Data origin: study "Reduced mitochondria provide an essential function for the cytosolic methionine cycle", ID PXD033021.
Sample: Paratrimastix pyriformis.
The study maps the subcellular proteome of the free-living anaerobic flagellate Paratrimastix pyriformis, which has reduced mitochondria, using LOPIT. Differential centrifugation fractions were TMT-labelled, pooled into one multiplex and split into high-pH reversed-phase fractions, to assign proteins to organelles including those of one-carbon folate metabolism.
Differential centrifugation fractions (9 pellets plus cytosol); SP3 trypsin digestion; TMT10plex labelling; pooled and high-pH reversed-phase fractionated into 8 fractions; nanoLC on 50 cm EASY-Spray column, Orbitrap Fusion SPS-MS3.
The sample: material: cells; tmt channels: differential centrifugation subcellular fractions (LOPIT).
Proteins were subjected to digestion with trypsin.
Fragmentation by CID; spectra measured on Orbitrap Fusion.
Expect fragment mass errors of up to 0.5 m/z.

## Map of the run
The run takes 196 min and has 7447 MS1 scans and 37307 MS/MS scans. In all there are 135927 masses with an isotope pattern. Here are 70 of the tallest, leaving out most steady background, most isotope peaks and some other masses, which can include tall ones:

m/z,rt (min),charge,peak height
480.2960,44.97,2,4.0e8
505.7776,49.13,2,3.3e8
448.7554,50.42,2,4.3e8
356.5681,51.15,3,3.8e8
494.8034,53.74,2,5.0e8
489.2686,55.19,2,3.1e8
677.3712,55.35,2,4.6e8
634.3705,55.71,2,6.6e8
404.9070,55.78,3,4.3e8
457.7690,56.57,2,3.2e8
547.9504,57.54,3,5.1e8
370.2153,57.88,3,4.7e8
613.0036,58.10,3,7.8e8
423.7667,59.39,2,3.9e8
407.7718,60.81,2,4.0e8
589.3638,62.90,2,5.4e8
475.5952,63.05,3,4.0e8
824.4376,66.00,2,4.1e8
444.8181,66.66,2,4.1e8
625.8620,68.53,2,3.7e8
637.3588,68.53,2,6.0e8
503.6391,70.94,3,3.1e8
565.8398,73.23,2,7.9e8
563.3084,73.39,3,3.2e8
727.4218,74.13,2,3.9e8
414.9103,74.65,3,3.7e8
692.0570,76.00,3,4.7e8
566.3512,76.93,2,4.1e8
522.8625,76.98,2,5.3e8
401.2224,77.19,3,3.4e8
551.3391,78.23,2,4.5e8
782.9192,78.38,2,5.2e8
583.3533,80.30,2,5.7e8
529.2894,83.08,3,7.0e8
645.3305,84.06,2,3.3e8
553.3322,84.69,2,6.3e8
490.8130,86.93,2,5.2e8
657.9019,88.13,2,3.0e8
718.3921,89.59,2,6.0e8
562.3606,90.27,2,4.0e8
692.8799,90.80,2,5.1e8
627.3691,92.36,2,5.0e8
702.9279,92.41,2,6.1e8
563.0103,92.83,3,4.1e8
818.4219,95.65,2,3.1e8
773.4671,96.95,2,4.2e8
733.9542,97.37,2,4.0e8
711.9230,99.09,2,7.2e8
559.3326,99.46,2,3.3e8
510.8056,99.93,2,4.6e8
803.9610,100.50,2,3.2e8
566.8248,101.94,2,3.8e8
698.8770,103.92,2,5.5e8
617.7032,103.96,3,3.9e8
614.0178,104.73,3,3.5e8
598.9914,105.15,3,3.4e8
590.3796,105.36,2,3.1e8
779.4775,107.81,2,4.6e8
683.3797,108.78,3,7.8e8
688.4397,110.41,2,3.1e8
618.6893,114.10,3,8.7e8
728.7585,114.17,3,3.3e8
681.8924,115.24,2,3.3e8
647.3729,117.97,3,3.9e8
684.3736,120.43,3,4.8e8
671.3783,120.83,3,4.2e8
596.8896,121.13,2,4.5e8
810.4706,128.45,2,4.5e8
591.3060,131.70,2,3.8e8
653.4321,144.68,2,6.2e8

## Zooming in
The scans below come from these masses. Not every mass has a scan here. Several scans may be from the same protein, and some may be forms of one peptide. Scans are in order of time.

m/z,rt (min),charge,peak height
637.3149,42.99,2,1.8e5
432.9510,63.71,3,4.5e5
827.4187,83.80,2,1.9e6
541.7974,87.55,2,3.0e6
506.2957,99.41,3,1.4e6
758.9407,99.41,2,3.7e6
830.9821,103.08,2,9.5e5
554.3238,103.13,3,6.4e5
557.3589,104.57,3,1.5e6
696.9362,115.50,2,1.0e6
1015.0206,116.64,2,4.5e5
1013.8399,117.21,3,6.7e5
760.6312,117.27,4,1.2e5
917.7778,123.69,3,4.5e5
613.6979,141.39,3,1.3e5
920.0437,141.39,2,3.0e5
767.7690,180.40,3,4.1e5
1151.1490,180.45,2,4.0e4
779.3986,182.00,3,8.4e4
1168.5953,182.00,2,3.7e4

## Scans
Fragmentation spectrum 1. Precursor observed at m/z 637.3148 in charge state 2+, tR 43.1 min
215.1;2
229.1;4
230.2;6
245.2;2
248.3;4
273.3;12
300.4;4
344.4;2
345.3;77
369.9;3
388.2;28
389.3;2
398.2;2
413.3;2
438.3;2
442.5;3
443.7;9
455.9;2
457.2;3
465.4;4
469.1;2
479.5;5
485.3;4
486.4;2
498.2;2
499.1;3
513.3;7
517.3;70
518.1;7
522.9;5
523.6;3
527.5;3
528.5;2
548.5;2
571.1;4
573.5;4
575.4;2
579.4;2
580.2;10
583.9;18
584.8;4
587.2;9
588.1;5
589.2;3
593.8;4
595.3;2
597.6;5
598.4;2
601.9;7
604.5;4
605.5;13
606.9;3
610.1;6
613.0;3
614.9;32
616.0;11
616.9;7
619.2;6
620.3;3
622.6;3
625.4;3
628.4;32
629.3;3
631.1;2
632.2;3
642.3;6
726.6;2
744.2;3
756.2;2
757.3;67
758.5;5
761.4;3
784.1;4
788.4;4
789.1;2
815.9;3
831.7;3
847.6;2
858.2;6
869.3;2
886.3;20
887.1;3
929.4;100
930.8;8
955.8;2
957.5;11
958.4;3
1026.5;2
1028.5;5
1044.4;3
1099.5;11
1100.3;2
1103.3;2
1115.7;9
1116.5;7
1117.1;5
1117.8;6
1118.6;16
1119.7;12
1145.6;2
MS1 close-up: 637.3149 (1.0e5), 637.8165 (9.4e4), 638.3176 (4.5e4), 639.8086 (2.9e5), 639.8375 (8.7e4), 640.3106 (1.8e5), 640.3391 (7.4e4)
Peaks accounted for: 388.2 [y4], 517.3 [y5], 632.2 [y6], 761.4 [y7], 929.4 [y9], 345.3 [b1], 513.3 [b3], 642.3 [b4], 757.3 [b5], 886.3 [b6], 957.5 [b7], 1028.5 [b8], 1099.5 [b9], 485.3 [a3], 628.4 [precursor-H2O^2], 389.3 [y4+i], 518.1 [y5+i], 758.5 [b5+i], 887.1 [b6+i], 958.4 [b7+i]
Candidate peptides:
1. [TMT6plex]-DPAEDEAAAR, 0.99
Source protein: HEAT repeat-containing protein 1 (PAPYR_595, A0ABQ8UVW5)

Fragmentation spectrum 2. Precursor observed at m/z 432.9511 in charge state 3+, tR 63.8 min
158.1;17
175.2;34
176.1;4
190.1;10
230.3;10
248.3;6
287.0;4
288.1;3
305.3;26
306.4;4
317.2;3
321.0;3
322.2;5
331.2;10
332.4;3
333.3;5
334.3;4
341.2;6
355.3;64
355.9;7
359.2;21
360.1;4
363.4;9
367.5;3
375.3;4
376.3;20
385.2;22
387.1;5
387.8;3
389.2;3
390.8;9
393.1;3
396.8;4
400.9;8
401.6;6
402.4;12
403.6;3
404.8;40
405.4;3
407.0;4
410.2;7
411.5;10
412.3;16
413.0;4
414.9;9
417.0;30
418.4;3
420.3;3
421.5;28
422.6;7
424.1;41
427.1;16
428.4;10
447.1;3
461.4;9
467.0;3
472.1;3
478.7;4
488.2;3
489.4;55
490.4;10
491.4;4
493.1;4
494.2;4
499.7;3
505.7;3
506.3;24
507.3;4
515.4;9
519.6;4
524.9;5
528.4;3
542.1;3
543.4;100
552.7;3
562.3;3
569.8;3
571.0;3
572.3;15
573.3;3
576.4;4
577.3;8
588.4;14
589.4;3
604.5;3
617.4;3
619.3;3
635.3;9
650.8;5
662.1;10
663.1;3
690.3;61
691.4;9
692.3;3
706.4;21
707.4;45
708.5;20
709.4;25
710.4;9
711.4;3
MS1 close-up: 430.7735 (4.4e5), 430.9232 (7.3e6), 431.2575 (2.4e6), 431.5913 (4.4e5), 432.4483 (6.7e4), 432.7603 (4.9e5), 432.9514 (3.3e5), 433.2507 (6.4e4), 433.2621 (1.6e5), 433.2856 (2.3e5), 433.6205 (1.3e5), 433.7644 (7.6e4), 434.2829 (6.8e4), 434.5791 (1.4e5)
Peaks accounted for: 376.3 [y1], 489.4 [y2], 588.4 [y3], 363.4 [y4^2], 331.2 [b1], 572.3 [b3], 709.4 [b4], 355.3 [b4^2], 404.8 [b5^2], 461.4 [b6^2], 359.2 [y1-NH3], 360.1 [y1-NH3+i], 490.4 [y2+i], 573.3 [b3+i], 589.4 [y3+i], 710.4 [b4+i]
Candidate peptides:
1. [TMT6plex]-TLQHVLK[TMT6plex], 0.80
2. anything else, 0.20
Source protein: VWFA domain-containing protein (PAPYR_1352, A0ABQ8UXQ8), if the peptide is right

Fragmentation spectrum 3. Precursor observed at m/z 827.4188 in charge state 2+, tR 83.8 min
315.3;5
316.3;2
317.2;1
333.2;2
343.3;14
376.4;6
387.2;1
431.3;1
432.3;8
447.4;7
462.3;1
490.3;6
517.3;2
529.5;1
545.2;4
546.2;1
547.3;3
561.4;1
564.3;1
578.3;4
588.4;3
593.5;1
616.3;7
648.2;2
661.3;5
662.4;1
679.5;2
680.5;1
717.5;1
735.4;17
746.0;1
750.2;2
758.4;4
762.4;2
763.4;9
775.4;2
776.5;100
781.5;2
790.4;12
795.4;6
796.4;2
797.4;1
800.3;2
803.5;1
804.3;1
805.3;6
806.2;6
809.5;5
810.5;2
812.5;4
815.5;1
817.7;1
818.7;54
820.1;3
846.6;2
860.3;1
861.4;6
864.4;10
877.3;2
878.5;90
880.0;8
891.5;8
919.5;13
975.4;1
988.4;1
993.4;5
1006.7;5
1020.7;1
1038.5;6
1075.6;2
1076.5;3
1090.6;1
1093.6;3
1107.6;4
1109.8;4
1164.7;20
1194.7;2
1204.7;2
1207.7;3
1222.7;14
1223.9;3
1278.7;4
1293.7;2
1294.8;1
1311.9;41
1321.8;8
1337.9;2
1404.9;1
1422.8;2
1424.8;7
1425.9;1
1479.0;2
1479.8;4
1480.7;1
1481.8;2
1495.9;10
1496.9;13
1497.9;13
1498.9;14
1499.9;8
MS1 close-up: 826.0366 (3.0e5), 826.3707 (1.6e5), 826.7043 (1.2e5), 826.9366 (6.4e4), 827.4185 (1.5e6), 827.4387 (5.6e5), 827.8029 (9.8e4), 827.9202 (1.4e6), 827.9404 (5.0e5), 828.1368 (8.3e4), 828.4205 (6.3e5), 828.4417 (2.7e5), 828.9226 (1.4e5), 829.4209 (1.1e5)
Peaks accounted for: 432.3 [y4], 735.4 [y7], 864.4 [y8], 993.4 [y9], 1107.6 [y10], 1164.7 [y11], 1311.9 [y12], 343.3 [b1], 490.3 [b2], 547.3 [b3], 790.4 [b5], 919.5 [b6], 1006.7 [b7], 1093.6 [b8], 1222.7 [b9], 1321.8 [b10], 1479.8 [b12], 1076.5 [b8-NH3], 1204.7 [b9-H2O], 762.4 [a5], 891.5 [a6], 818.7 [precursor-H2O^2], 1223.9 [b9+i], 1480.7 [b12+i]
Candidate peptides:
1. [TMT6plex]-IFGNEESSEVTGR, 0.99
Source protein: VWFA domain-containing protein (PAPYR_1352, A0ABQ8UXQ8)

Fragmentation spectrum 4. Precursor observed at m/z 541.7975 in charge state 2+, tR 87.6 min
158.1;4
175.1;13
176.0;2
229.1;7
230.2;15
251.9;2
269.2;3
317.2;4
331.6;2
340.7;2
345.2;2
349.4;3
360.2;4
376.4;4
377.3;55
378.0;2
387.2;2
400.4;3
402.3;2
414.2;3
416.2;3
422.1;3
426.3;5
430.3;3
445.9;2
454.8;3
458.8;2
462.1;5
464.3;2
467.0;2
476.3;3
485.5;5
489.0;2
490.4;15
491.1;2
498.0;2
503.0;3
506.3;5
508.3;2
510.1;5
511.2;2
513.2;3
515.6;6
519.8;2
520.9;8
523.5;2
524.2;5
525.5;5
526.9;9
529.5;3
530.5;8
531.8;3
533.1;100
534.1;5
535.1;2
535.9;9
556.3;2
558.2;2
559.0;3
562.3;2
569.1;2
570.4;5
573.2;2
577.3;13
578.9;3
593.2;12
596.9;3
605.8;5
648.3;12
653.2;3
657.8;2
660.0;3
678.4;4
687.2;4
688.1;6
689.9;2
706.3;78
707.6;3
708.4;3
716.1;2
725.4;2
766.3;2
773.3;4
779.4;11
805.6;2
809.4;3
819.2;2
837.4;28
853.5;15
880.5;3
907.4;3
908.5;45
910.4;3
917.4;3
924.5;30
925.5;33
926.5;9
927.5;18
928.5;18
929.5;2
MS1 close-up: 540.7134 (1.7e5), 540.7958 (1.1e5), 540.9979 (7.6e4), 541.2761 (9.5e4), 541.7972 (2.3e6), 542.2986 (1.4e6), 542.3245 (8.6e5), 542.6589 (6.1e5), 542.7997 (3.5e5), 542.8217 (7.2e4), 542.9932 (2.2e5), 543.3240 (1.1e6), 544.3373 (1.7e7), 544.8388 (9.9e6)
Peaks accounted for: 175.1 [y1], 506.3 [y4], 593.2 [y5], 706.3 [y6], 490.4 [b2], 577.3 [b3], 837.4 [b5], 908.5 [b6], 229.1 [y2-NH3], 377.3 [y3 or b1], 533.1 [precursor-H2O^2]
Candidate peptides:
1. [TMT6plex]-FLSEMAR, 0.98
Source protein: DUF4139 domain-containing protein (PAPYR_3063, A0ABQ8UQN0)

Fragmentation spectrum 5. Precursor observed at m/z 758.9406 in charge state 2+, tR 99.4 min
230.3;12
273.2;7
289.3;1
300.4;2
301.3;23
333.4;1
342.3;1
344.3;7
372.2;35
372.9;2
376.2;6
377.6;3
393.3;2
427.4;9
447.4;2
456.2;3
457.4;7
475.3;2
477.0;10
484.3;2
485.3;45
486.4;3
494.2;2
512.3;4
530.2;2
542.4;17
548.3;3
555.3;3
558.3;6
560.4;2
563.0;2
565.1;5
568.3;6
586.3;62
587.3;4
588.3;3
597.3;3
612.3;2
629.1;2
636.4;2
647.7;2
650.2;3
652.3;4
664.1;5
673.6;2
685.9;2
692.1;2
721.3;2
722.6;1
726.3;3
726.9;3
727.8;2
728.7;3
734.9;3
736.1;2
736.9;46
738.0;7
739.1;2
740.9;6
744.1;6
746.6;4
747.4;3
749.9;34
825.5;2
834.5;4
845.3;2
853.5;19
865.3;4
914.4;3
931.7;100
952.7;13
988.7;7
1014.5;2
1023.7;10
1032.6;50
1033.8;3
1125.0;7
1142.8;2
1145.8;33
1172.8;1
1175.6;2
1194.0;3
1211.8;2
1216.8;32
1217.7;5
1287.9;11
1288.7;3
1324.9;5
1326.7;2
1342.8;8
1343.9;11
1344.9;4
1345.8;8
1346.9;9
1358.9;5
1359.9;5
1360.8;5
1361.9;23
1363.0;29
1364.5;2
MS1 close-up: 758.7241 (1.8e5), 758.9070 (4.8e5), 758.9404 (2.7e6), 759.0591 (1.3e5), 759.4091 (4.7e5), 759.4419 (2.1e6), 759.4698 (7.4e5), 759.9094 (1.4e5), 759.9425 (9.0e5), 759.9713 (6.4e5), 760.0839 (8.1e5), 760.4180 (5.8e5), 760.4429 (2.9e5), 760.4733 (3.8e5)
Peaks accounted for: 393.3 [y3], 494.2 [y4], 834.5 [y8], 931.7 [y9], 1032.6 [y10], 1145.8 [y11], 1216.8 [y12], 301.3 [b1], 372.2 [b2], 485.3 [b3], 586.3 [b4], 853.5 [b7], 952.7 [b8], 1023.7 [b9], 1342.8 [b12], 376.2 [y3-NH3], 548.3 [y5-NH3], 746.6 [y7-NH3], 1324.9 [b12-H2O], 273.2 [a1], 344.3 [a2], 457.4 [a3], 558.3 [a4], 749.9 [precursor-H2O^2], 486.4 [b3+i], 587.3 [b4+i], 1217.7 [y12+i]
Candidate peptides:
1. [TMT6plex]-AALTPAVVATSMR, 0.99
Source protein: HEAT repeat-containing protein 1 (PAPYR_595, A0ABQ8UVW5)

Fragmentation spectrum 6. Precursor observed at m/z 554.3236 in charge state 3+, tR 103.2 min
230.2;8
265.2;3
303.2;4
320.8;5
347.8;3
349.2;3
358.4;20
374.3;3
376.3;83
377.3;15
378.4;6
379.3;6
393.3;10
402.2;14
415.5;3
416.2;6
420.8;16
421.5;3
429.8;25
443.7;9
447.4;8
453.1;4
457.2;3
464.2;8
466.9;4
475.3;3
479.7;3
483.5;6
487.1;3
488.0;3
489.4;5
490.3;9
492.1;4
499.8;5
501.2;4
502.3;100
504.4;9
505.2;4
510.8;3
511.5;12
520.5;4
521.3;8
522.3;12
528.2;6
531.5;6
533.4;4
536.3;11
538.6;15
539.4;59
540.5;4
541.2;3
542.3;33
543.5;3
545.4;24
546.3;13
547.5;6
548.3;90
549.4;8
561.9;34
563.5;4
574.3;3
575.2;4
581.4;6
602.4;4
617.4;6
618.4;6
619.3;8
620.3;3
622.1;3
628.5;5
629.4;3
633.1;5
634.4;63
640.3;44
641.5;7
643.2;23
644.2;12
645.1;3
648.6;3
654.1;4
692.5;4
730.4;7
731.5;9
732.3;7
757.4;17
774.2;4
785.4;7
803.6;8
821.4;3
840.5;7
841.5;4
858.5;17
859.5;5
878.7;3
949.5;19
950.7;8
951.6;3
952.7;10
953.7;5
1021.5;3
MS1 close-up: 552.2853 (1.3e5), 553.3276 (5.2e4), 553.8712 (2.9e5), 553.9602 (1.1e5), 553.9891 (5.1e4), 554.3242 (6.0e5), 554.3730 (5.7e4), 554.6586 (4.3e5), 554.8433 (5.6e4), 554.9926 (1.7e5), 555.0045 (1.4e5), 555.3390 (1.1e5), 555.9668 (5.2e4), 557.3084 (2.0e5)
Peaks accounted for: 376.3 [y1], 539.4 [y2], 640.3 [y3], 402.2 [y4^2], 416.2 [b2], 757.4 [b5], 858.5 [b6], 429.8 [b6^2], 1021.5 [b7], 511.5 [b7^2], 561.9 [b8^2], 643.2 [b9^2], 521.3 [y2-H2O], 522.3 [y2-NH3], 785.4 [y4-H2O], 443.7 [y5-H2O^2], 420.8 [b6-H2O^2], 502.3 [b7-H2O^2], 634.4 [b9-H2O^2], 548.3 [precursor-H2O^3], 377.3 [y1+i], 540.5 [y2+i], 641.5 [y3+i], 859.5 [b6+i]
Candidate peptides:
1. [TMT6plex]-SVVEITYTYK[TMT6plex], 0.99
Source protein: DUF4139 domain-containing protein (PAPYR_3063, A0ABQ8UQN0)

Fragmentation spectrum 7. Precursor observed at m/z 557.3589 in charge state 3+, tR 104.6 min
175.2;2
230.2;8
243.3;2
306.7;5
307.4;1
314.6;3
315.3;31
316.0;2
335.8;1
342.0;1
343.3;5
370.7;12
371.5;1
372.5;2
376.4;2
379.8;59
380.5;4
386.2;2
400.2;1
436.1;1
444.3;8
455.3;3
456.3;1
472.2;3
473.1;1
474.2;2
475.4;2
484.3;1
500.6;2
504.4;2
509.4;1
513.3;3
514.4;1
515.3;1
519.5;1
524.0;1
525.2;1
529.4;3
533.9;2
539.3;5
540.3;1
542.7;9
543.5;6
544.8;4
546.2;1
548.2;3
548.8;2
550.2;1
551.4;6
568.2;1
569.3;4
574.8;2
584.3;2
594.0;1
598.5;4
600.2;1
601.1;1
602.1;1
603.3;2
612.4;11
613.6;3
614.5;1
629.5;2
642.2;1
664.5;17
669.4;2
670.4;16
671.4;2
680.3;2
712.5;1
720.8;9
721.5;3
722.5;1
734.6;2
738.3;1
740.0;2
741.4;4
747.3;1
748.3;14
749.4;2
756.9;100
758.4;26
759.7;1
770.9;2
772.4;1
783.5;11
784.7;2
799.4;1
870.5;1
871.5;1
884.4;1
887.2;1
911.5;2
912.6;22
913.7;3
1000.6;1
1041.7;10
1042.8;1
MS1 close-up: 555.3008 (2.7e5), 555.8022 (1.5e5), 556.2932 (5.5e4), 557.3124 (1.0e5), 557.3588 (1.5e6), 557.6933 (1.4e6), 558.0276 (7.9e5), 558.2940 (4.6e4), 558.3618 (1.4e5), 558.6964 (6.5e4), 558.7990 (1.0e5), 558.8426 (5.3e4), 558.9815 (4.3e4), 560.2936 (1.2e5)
Peaks accounted for: 175.2 [y1], 629.5 [y3], 758.4 [y4], 379.8 [y4^2], 664.5 [y9^2], 343.3 [b1], 670.4 [b4], 783.5 [b5], 912.6 [b6], 1041.7 [b7], 748.3 [b9^2], 612.4 [y3-NH3], 539.3 [b3-H2O], 315.3 [a1], 529.4 [a3], 540.3 [b3-H2O+i], 613.6 [y3-NH3+i], 671.4 [b4+i], 784.7 [b5+i], 913.7 [b6+i], 1042.8 [b7+i]
Candidate peptides:
1. [TMT6plex]-LTILLEEPK[TMT6plex]R, 0.99
Source protein: DUF4139 domain-containing protein (PAPYR_3063, A0ABQ8UQN0)

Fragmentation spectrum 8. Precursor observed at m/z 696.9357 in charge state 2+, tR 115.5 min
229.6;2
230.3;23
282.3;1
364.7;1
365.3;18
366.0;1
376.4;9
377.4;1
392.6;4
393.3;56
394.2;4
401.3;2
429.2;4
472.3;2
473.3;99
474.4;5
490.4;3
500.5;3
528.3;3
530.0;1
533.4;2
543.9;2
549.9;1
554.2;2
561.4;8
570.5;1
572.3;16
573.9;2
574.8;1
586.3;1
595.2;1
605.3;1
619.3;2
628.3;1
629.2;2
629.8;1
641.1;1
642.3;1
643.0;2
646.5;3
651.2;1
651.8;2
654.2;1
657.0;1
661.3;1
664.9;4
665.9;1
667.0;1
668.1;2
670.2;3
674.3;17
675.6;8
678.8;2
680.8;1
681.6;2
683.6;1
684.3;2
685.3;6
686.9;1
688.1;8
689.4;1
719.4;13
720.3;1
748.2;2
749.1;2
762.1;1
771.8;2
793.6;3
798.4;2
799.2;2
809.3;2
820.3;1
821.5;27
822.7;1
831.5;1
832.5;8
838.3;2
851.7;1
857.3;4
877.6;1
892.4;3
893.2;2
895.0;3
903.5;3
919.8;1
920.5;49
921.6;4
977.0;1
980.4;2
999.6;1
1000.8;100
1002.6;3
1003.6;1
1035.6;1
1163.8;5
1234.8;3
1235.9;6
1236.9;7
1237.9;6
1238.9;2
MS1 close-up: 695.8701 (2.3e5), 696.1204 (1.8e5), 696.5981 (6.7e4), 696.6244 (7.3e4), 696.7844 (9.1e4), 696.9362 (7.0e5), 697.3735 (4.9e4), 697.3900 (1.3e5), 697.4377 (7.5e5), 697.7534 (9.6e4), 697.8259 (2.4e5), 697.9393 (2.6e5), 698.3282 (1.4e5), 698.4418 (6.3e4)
Peaks accounted for: 376.4 [y1], 473.3 [y2], 572.3 [y3], 719.4 [y4], 832.5 [y5], 1000.8 [y7], 393.3 [b1], 490.4 [b2], 561.4 [b3], 674.3 [b4], 821.5 [b5], 920.5 [b6], 472.3 [b2-H2O], 365.3 [a1], 533.4 [a3], 646.5 [a4], 793.6 [a5], 688.1 [precursor-H2O^2], 377.4 [y1+i], 394.2 [b1+i], 474.4 [y2+i], 720.3 [y4+i], 822.7 [b5+i], 921.6 [b6+i]
Candidate peptides:
1. [TMT6plex]-YPALFVPK[TMT6plex], 0.99
Source protein: VWFA domain-containing protein (PAPYR_1352, A0ABQ8UXQ8)

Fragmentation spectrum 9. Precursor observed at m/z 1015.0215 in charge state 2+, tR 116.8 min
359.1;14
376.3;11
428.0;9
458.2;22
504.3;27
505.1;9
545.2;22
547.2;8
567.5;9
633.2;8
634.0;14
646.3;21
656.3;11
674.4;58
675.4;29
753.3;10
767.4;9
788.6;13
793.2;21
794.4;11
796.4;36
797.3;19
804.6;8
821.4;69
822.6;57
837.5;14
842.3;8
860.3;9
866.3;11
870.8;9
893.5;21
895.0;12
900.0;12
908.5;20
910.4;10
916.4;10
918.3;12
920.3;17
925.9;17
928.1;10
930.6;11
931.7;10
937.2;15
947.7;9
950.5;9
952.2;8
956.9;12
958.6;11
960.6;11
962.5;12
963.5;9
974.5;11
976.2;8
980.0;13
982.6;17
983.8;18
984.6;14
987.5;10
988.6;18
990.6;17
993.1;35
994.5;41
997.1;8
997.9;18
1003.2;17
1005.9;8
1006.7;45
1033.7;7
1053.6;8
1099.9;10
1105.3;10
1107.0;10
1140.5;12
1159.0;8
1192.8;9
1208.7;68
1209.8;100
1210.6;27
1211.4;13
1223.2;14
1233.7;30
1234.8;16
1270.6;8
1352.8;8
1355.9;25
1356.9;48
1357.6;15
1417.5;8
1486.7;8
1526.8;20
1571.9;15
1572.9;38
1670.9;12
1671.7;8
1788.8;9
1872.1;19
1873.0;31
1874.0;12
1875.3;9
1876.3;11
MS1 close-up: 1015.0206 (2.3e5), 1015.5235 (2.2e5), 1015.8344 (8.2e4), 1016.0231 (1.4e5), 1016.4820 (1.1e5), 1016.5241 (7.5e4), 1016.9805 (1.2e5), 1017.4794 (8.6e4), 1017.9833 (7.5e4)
Peaks accounted for: 376.3 [y1], 504.3 [y2], 633.2 [y3], 796.4 [y4], 1208.7 [y7], 1571.9 [y10], 1670.9 [y11], 359.1 [b1], 458.2 [b2], 545.2 [b3], 674.4 [b4], 821.4 [b5], 1233.7 [b8], 908.5 [y5-NH3], 547.2 [y6-H2O^2], 656.3 [b4-H2O], 646.3 [a4], 1005.9 [precursor-H2O^2], 505.1 [y2+i], 675.4 [b4+i], 797.3 [y4+i], 1234.8 [b8+i]
Candidate peptides:
1. [TMT6plex]-EVSEFPWEYEQK[TMT6plex], 0.99
Source protein: Enzyme of the cupin superfamily protein (PAPYR_1315, A0ABQ8UVJ6)

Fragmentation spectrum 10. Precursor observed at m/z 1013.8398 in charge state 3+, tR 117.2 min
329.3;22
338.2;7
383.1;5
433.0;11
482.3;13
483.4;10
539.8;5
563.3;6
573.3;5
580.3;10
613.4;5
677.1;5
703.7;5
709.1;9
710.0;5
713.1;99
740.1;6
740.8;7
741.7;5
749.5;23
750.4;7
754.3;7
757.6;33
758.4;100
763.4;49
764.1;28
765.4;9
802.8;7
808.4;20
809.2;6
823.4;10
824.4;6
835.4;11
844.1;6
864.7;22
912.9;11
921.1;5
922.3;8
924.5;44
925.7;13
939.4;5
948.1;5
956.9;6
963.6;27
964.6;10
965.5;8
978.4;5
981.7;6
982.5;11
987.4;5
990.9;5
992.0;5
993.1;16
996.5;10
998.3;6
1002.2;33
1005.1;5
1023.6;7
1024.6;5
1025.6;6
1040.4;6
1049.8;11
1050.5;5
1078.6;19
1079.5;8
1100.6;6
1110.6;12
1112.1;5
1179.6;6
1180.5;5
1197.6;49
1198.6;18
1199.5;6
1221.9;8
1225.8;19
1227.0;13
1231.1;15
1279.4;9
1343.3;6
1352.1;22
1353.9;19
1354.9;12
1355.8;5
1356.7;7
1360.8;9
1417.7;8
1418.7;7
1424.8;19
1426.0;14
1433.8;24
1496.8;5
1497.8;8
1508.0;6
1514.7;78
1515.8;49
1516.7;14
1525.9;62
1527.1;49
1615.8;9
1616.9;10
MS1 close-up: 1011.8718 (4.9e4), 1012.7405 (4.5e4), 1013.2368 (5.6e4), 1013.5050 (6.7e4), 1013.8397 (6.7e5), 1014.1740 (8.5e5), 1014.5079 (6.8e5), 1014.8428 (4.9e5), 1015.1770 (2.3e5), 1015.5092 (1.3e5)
Peaks accounted for: 338.2 [y2], 580.3 [y4], 823.4 [y6], 924.5 [y7], 1023.6 [y8], 1110.6 [y9], 1197.6 [y10], 1360.8 [y11], 1417.7 [y12], 1514.7 [y13], 757.6 [y13^2], 1615.8 [y14], 808.4 [y14^2], 844.1 [y15^2], 981.7 [y17^2], 1279.4 [y23^2], 329.3 [b1], 765.4 [b6], 864.7 [b7], 433.0 [b7^2], 963.6 [b8], 1078.6 [b9], 1225.8 [b10], 1353.9 [b11], 1424.8 [b12], 713.1 [b12^2], 1525.9 [b13], 763.4 [b13^2], 1352.1 [b24^2], 563.3 [y4-NH3], 1179.6 [y10-H2O], 1496.8 [y13-H2O], 1508.0 [b13-H2O], 1049.8 [b19-H2O^2], 1221.9 [b22-H2O^2 or y22-H2O^2], 1231.1 [y22^2 or b22^2], 824.4 [y6+i], 925.7 [y7+i], 964.6 [b8+i], 1024.6 [y8+i], 1079.5 [b9+i], 1180.5 [y10-H2O+i], 1198.6 [y10+i], 1227.0 [b10+i], 1354.9 [b11+i], 1418.7 [y12+i], 1426.0 [b12+i], 1515.8 [y13+i], 1527.1 [b13+i], 1616.9 [y14+i]
Candidate peptides:
1. [TMT6plex]-VPGPGQVVDFQATPGYSSVTNENQYR, 0.99
Source protein: DUF4139 domain-containing protein (PAPYR_3063, A0ABQ8UQN0)

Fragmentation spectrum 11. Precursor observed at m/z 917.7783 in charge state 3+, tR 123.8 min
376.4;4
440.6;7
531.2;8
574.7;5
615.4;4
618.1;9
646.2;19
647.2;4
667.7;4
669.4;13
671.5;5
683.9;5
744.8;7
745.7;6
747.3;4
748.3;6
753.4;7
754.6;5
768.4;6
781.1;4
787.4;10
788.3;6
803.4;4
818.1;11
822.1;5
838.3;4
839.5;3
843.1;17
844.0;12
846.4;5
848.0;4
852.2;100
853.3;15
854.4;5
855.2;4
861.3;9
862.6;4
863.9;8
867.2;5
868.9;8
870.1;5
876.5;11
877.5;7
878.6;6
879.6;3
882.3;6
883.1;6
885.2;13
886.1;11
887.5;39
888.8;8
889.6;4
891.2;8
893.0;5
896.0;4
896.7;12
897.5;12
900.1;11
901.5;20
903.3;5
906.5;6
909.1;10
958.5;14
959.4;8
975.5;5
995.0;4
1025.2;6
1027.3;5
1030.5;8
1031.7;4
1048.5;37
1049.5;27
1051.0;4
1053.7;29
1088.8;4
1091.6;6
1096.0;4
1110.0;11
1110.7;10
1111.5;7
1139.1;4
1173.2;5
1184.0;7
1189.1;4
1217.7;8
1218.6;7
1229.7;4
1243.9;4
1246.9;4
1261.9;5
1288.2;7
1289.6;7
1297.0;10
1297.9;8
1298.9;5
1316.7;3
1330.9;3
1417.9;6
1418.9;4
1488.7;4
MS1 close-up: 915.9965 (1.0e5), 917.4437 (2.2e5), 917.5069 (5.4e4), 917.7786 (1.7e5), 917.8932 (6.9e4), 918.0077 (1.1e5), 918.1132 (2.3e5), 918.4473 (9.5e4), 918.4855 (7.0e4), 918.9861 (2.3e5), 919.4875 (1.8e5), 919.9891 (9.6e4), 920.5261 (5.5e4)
Peaks accounted for: 958.5 [y8], 1417.9 [y12], 787.4 [y13^2], 852.2 [y14^2], 1110.7 [y19^2], 531.2 [b3], 646.2 [b4], 747.3 [b5], 876.5 [b6], 1048.5 [b8], 896.7 [b14^2], 1053.7 [b17^2], 1110.0 [b18^2], 843.1 [y14-H2O^2], 1030.5 [b8-H2O], 647.2 [b4+i], 877.5 [b6+i], 959.4 [y8+i], 1031.7 [b8-H2O+i], 1049.5 [b8+i], 1418.9 [y12+i]
Candidate peptides:
1. [TMT6plex]-GEDDTEGDERPSC[Carbamidomethyl]DLTVLFPIR at M+1, 0.99
Source protein: DUF4139 domain-containing protein (PAPYR_3063, A0ABQ8UQN0)

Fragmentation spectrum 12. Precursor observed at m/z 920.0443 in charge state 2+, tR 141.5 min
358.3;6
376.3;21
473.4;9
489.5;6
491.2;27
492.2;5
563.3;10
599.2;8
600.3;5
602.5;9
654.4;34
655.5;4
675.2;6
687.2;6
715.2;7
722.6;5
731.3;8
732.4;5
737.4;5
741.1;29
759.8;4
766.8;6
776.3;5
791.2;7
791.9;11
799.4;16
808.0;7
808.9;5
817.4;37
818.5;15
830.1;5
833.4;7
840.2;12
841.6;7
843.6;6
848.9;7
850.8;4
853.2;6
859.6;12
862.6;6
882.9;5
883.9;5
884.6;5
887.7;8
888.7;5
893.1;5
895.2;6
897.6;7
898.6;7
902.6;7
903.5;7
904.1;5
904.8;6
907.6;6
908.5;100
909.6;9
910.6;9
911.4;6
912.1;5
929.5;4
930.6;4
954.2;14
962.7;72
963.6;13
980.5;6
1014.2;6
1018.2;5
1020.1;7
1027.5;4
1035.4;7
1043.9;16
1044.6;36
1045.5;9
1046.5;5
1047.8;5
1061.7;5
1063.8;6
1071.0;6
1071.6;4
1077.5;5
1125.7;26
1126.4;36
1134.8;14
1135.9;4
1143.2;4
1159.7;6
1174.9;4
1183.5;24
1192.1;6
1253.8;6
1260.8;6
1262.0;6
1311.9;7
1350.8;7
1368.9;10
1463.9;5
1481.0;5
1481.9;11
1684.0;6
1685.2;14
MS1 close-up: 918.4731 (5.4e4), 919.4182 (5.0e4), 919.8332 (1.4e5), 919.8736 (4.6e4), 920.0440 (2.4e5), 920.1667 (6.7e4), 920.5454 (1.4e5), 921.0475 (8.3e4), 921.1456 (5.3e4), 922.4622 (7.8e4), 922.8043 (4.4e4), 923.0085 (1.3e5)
Peaks accounted for: 376.3 [y1], 489.5 [y2], 602.5 [y3], 731.3 [y4], 859.6 [y5], 1063.8 [y7], 1311.9 [y9], 1368.9 [y10], 1481.9 [y11], 833.4 [b6], 980.5 [b7], 841.6 [y5-H2O], 962.7 [b7-H2O], 732.4 [y4+i]
Candidate peptides:
1. [TMT6plex]-QLGFTGFQELLK[TMT6plex], 0.99
Source protein: HEAT repeat-containing protein 1 (PAPYR_595, A0ABQ8UVW5)

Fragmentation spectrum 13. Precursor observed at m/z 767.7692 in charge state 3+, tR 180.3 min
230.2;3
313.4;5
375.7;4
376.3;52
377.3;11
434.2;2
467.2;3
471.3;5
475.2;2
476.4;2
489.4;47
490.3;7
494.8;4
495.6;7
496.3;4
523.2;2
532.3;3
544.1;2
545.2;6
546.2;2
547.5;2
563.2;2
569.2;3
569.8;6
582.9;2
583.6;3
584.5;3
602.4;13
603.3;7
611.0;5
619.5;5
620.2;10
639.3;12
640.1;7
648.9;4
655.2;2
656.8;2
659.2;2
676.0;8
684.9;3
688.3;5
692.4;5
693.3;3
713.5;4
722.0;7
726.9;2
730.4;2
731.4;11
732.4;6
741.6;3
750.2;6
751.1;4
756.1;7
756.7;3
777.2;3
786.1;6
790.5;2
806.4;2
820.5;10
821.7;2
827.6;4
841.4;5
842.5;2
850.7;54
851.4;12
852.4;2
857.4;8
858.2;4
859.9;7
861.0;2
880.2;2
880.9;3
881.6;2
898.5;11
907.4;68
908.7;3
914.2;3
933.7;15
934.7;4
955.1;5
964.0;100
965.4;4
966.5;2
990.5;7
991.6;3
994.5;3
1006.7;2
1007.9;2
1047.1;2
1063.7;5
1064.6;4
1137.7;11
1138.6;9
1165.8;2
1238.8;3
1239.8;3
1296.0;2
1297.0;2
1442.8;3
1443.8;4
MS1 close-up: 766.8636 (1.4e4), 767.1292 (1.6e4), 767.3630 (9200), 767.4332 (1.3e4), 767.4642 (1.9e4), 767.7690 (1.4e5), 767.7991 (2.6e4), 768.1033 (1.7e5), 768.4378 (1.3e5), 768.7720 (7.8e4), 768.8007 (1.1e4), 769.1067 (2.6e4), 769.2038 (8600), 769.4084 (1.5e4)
Against scan 12, the neutral mass is about 462.21 Da heavier. Shared peaks include scan 12's y1, y2, y3, y4 and y7. Moved by the same mass: that scan's b7 to 1442.8 (b11 here).
Peaks accounted for: 376.3 [y1], 489.4 [y2], 602.4 [y3], 731.4 [y4], 1006.7 [y6], 1063.7 [y7], 741.6 [y11^2], 692.4 [b4], 820.5 [b5], 933.7 [b6], 990.5 [b7], 1137.7 [b8], 1238.8 [b9], 620.2 [b9^2], 1442.8 [b11], 850.7 [b13^2], 907.4 [b14^2], 964.0 [b15^2], 639.3 [b10-H2O^2], 377.3 [y1+i], 490.3 [y2+i], 693.3 [b4+i], 732.4 [y4+i], 934.7 [b6+i], 991.6 [b7+i], 1064.6 [y7+i], 1138.6 [b8+i]
Candidate peptides:
1. [TMT6plex]-DSLFQLGFTGFQELLK[TMT6plex], 0.99
Source protein: HEAT repeat-containing protein 1 (PAPYR_595, A0ABQ8UVW5)

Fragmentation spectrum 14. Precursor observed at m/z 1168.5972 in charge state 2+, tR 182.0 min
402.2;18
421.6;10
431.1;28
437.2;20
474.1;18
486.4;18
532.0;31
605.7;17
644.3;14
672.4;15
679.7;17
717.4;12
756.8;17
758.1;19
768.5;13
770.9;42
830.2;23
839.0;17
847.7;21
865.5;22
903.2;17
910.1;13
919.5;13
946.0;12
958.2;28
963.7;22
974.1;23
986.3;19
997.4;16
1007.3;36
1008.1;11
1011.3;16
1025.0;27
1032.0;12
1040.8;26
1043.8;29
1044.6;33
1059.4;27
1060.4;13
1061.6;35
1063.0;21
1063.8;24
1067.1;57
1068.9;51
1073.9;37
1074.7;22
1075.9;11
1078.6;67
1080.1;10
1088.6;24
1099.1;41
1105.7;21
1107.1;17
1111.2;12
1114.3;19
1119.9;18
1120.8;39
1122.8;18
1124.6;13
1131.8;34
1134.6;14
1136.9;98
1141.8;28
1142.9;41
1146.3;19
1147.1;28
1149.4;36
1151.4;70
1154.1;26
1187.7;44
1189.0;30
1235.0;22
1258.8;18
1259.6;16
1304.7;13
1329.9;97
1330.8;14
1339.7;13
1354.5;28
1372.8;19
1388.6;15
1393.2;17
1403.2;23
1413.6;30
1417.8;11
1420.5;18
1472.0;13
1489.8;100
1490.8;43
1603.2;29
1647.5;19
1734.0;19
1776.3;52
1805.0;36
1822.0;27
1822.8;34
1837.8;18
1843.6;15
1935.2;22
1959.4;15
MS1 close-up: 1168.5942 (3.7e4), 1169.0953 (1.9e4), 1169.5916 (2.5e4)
Peaks accounted for: 532.0 [y5], 1007.3 [y9], 1078.6 [y10], 1149.4 [y11], 1822.0 [y17], 1935.2 [y18], 402.2 [b2], 1187.7 [b9], 1258.8 [b10], 1329.9 [b11], 1489.8 [b12], 1734.0 [b14], 1805.0 [b15], 1008.1 [y9+i], 1330.8 [b11+i]
Candidate peptides:
1. [TMT6plex]-TALPSFLDIAAC[Carbamidomethyl]PFADAQQA, 0.99
Source protein: HEAT repeat-containing protein 1 (PAPYR_595, A0ABQ8UVW5)

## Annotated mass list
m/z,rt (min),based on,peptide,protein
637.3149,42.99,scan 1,[TMT6plex]-DPAEDEAAAR,HEAT repeat-containing protein 1 (A0ABQ8UVW5)
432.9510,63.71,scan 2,[TMT6plex]-TLQHVLK[TMT6plex] (uncertain),"VWFA domain-containing protein (A0ABQ8UXQ8), if the peptide is right"
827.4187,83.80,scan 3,[TMT6plex]-IFGNEESSEVTGR,VWFA domain-containing protein (A0ABQ8UXQ8)
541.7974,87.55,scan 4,[TMT6plex]-FLSEMAR,DUF4139 domain-containing protein (A0ABQ8UQN0)
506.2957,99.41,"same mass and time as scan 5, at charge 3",[TMT6plex]-AALTPAVVATSMR,HEAT repeat-containing protein 1 (A0ABQ8UVW5)
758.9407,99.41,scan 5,[TMT6plex]-AALTPAVVATSMR,HEAT repeat-containing protein 1 (A0ABQ8UVW5)
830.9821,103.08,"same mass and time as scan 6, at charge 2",[TMT6plex]-SVVEITYTYK[TMT6plex],DUF4139 domain-containing protein (A0ABQ8UQN0)
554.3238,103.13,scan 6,[TMT6plex]-SVVEITYTYK[TMT6plex],DUF4139 domain-containing protein (A0ABQ8UQN0)
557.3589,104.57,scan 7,[TMT6plex]-LTILLEEPK[TMT6plex]R,DUF4139 domain-containing protein (A0ABQ8UQN0)
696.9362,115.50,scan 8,[TMT6plex]-YPALFVPK[TMT6plex],VWFA domain-containing protein (A0ABQ8UXQ8)
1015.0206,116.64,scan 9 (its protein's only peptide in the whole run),[TMT6plex]-EVSEFPWEYEQK[TMT6plex],Enzyme of the cupin superfamily protein (A0ABQ8UVJ6) (rests on one peptide)
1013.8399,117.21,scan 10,[TMT6plex]-VPGPGQVVDFQATPGYSSVTNENQYR,DUF4139 domain-containing protein (A0ABQ8UQN0)
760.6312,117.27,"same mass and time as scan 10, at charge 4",[TMT6plex]-VPGPGQVVDFQATPGYSSVTNENQYR,DUF4139 domain-containing protein (A0ABQ8UQN0)
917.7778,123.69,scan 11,[TMT6plex]-GEDDTEGDERPSC[Carbamidomethyl]DLTVLFPIR at M+1,DUF4139 domain-containing protein (A0ABQ8UQN0)
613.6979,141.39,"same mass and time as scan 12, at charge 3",[TMT6plex]-QLGFTGFQELLK[TMT6plex],HEAT repeat-containing protein 1 (A0ABQ8UVW5)
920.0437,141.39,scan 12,[TMT6plex]-QLGFTGFQELLK[TMT6plex],HEAT repeat-containing protein 1 (A0ABQ8UVW5)
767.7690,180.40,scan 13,[TMT6plex]-DSLFQLGFTGFQELLK[TMT6plex],HEAT repeat-containing protein 1 (A0ABQ8UVW5)
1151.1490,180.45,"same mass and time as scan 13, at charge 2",[TMT6plex]-DSLFQLGFTGFQELLK[TMT6plex],HEAT repeat-containing protein 1 (A0ABQ8UVW5)
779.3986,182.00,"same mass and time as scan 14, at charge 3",[TMT6plex]-TALPSFLDIAAC[Carbamidomethyl]PFADAQQA,HEAT repeat-containing protein 1 (A0ABQ8UVW5)
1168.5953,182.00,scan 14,[TMT6plex]-TALPSFLDIAAC[Carbamidomethyl]PFADAQQA,HEAT repeat-containing protein 1 (A0ABQ8UVW5)

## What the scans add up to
- Scans 1, 5, 12, 13 and 14: 5 peptides of HEAT repeat-containing protein 1 (PAPYR_595, A0ABQ8UVW5). These scans cover residues 39-54, 227-246, 258-270 and 299-308 of its 470 residues.
- Scans 3 and 8: 2 peptides of VWFA domain-containing protein (PAPYR_1352, A0ABQ8UXQ8). These scans cover residues 734-741 and 1006-1018 of its 1314 residues. Scan 2 may belong here too.
- Scans 4, 6, 7, 10 and 11: 5 peptides of DUF4139 domain-containing protein (PAPYR_3063, A0ABQ8UQN0). These scans cover residues 86-95, 127-133, 218-239, 568-593 and 609-618 of its 623 residues.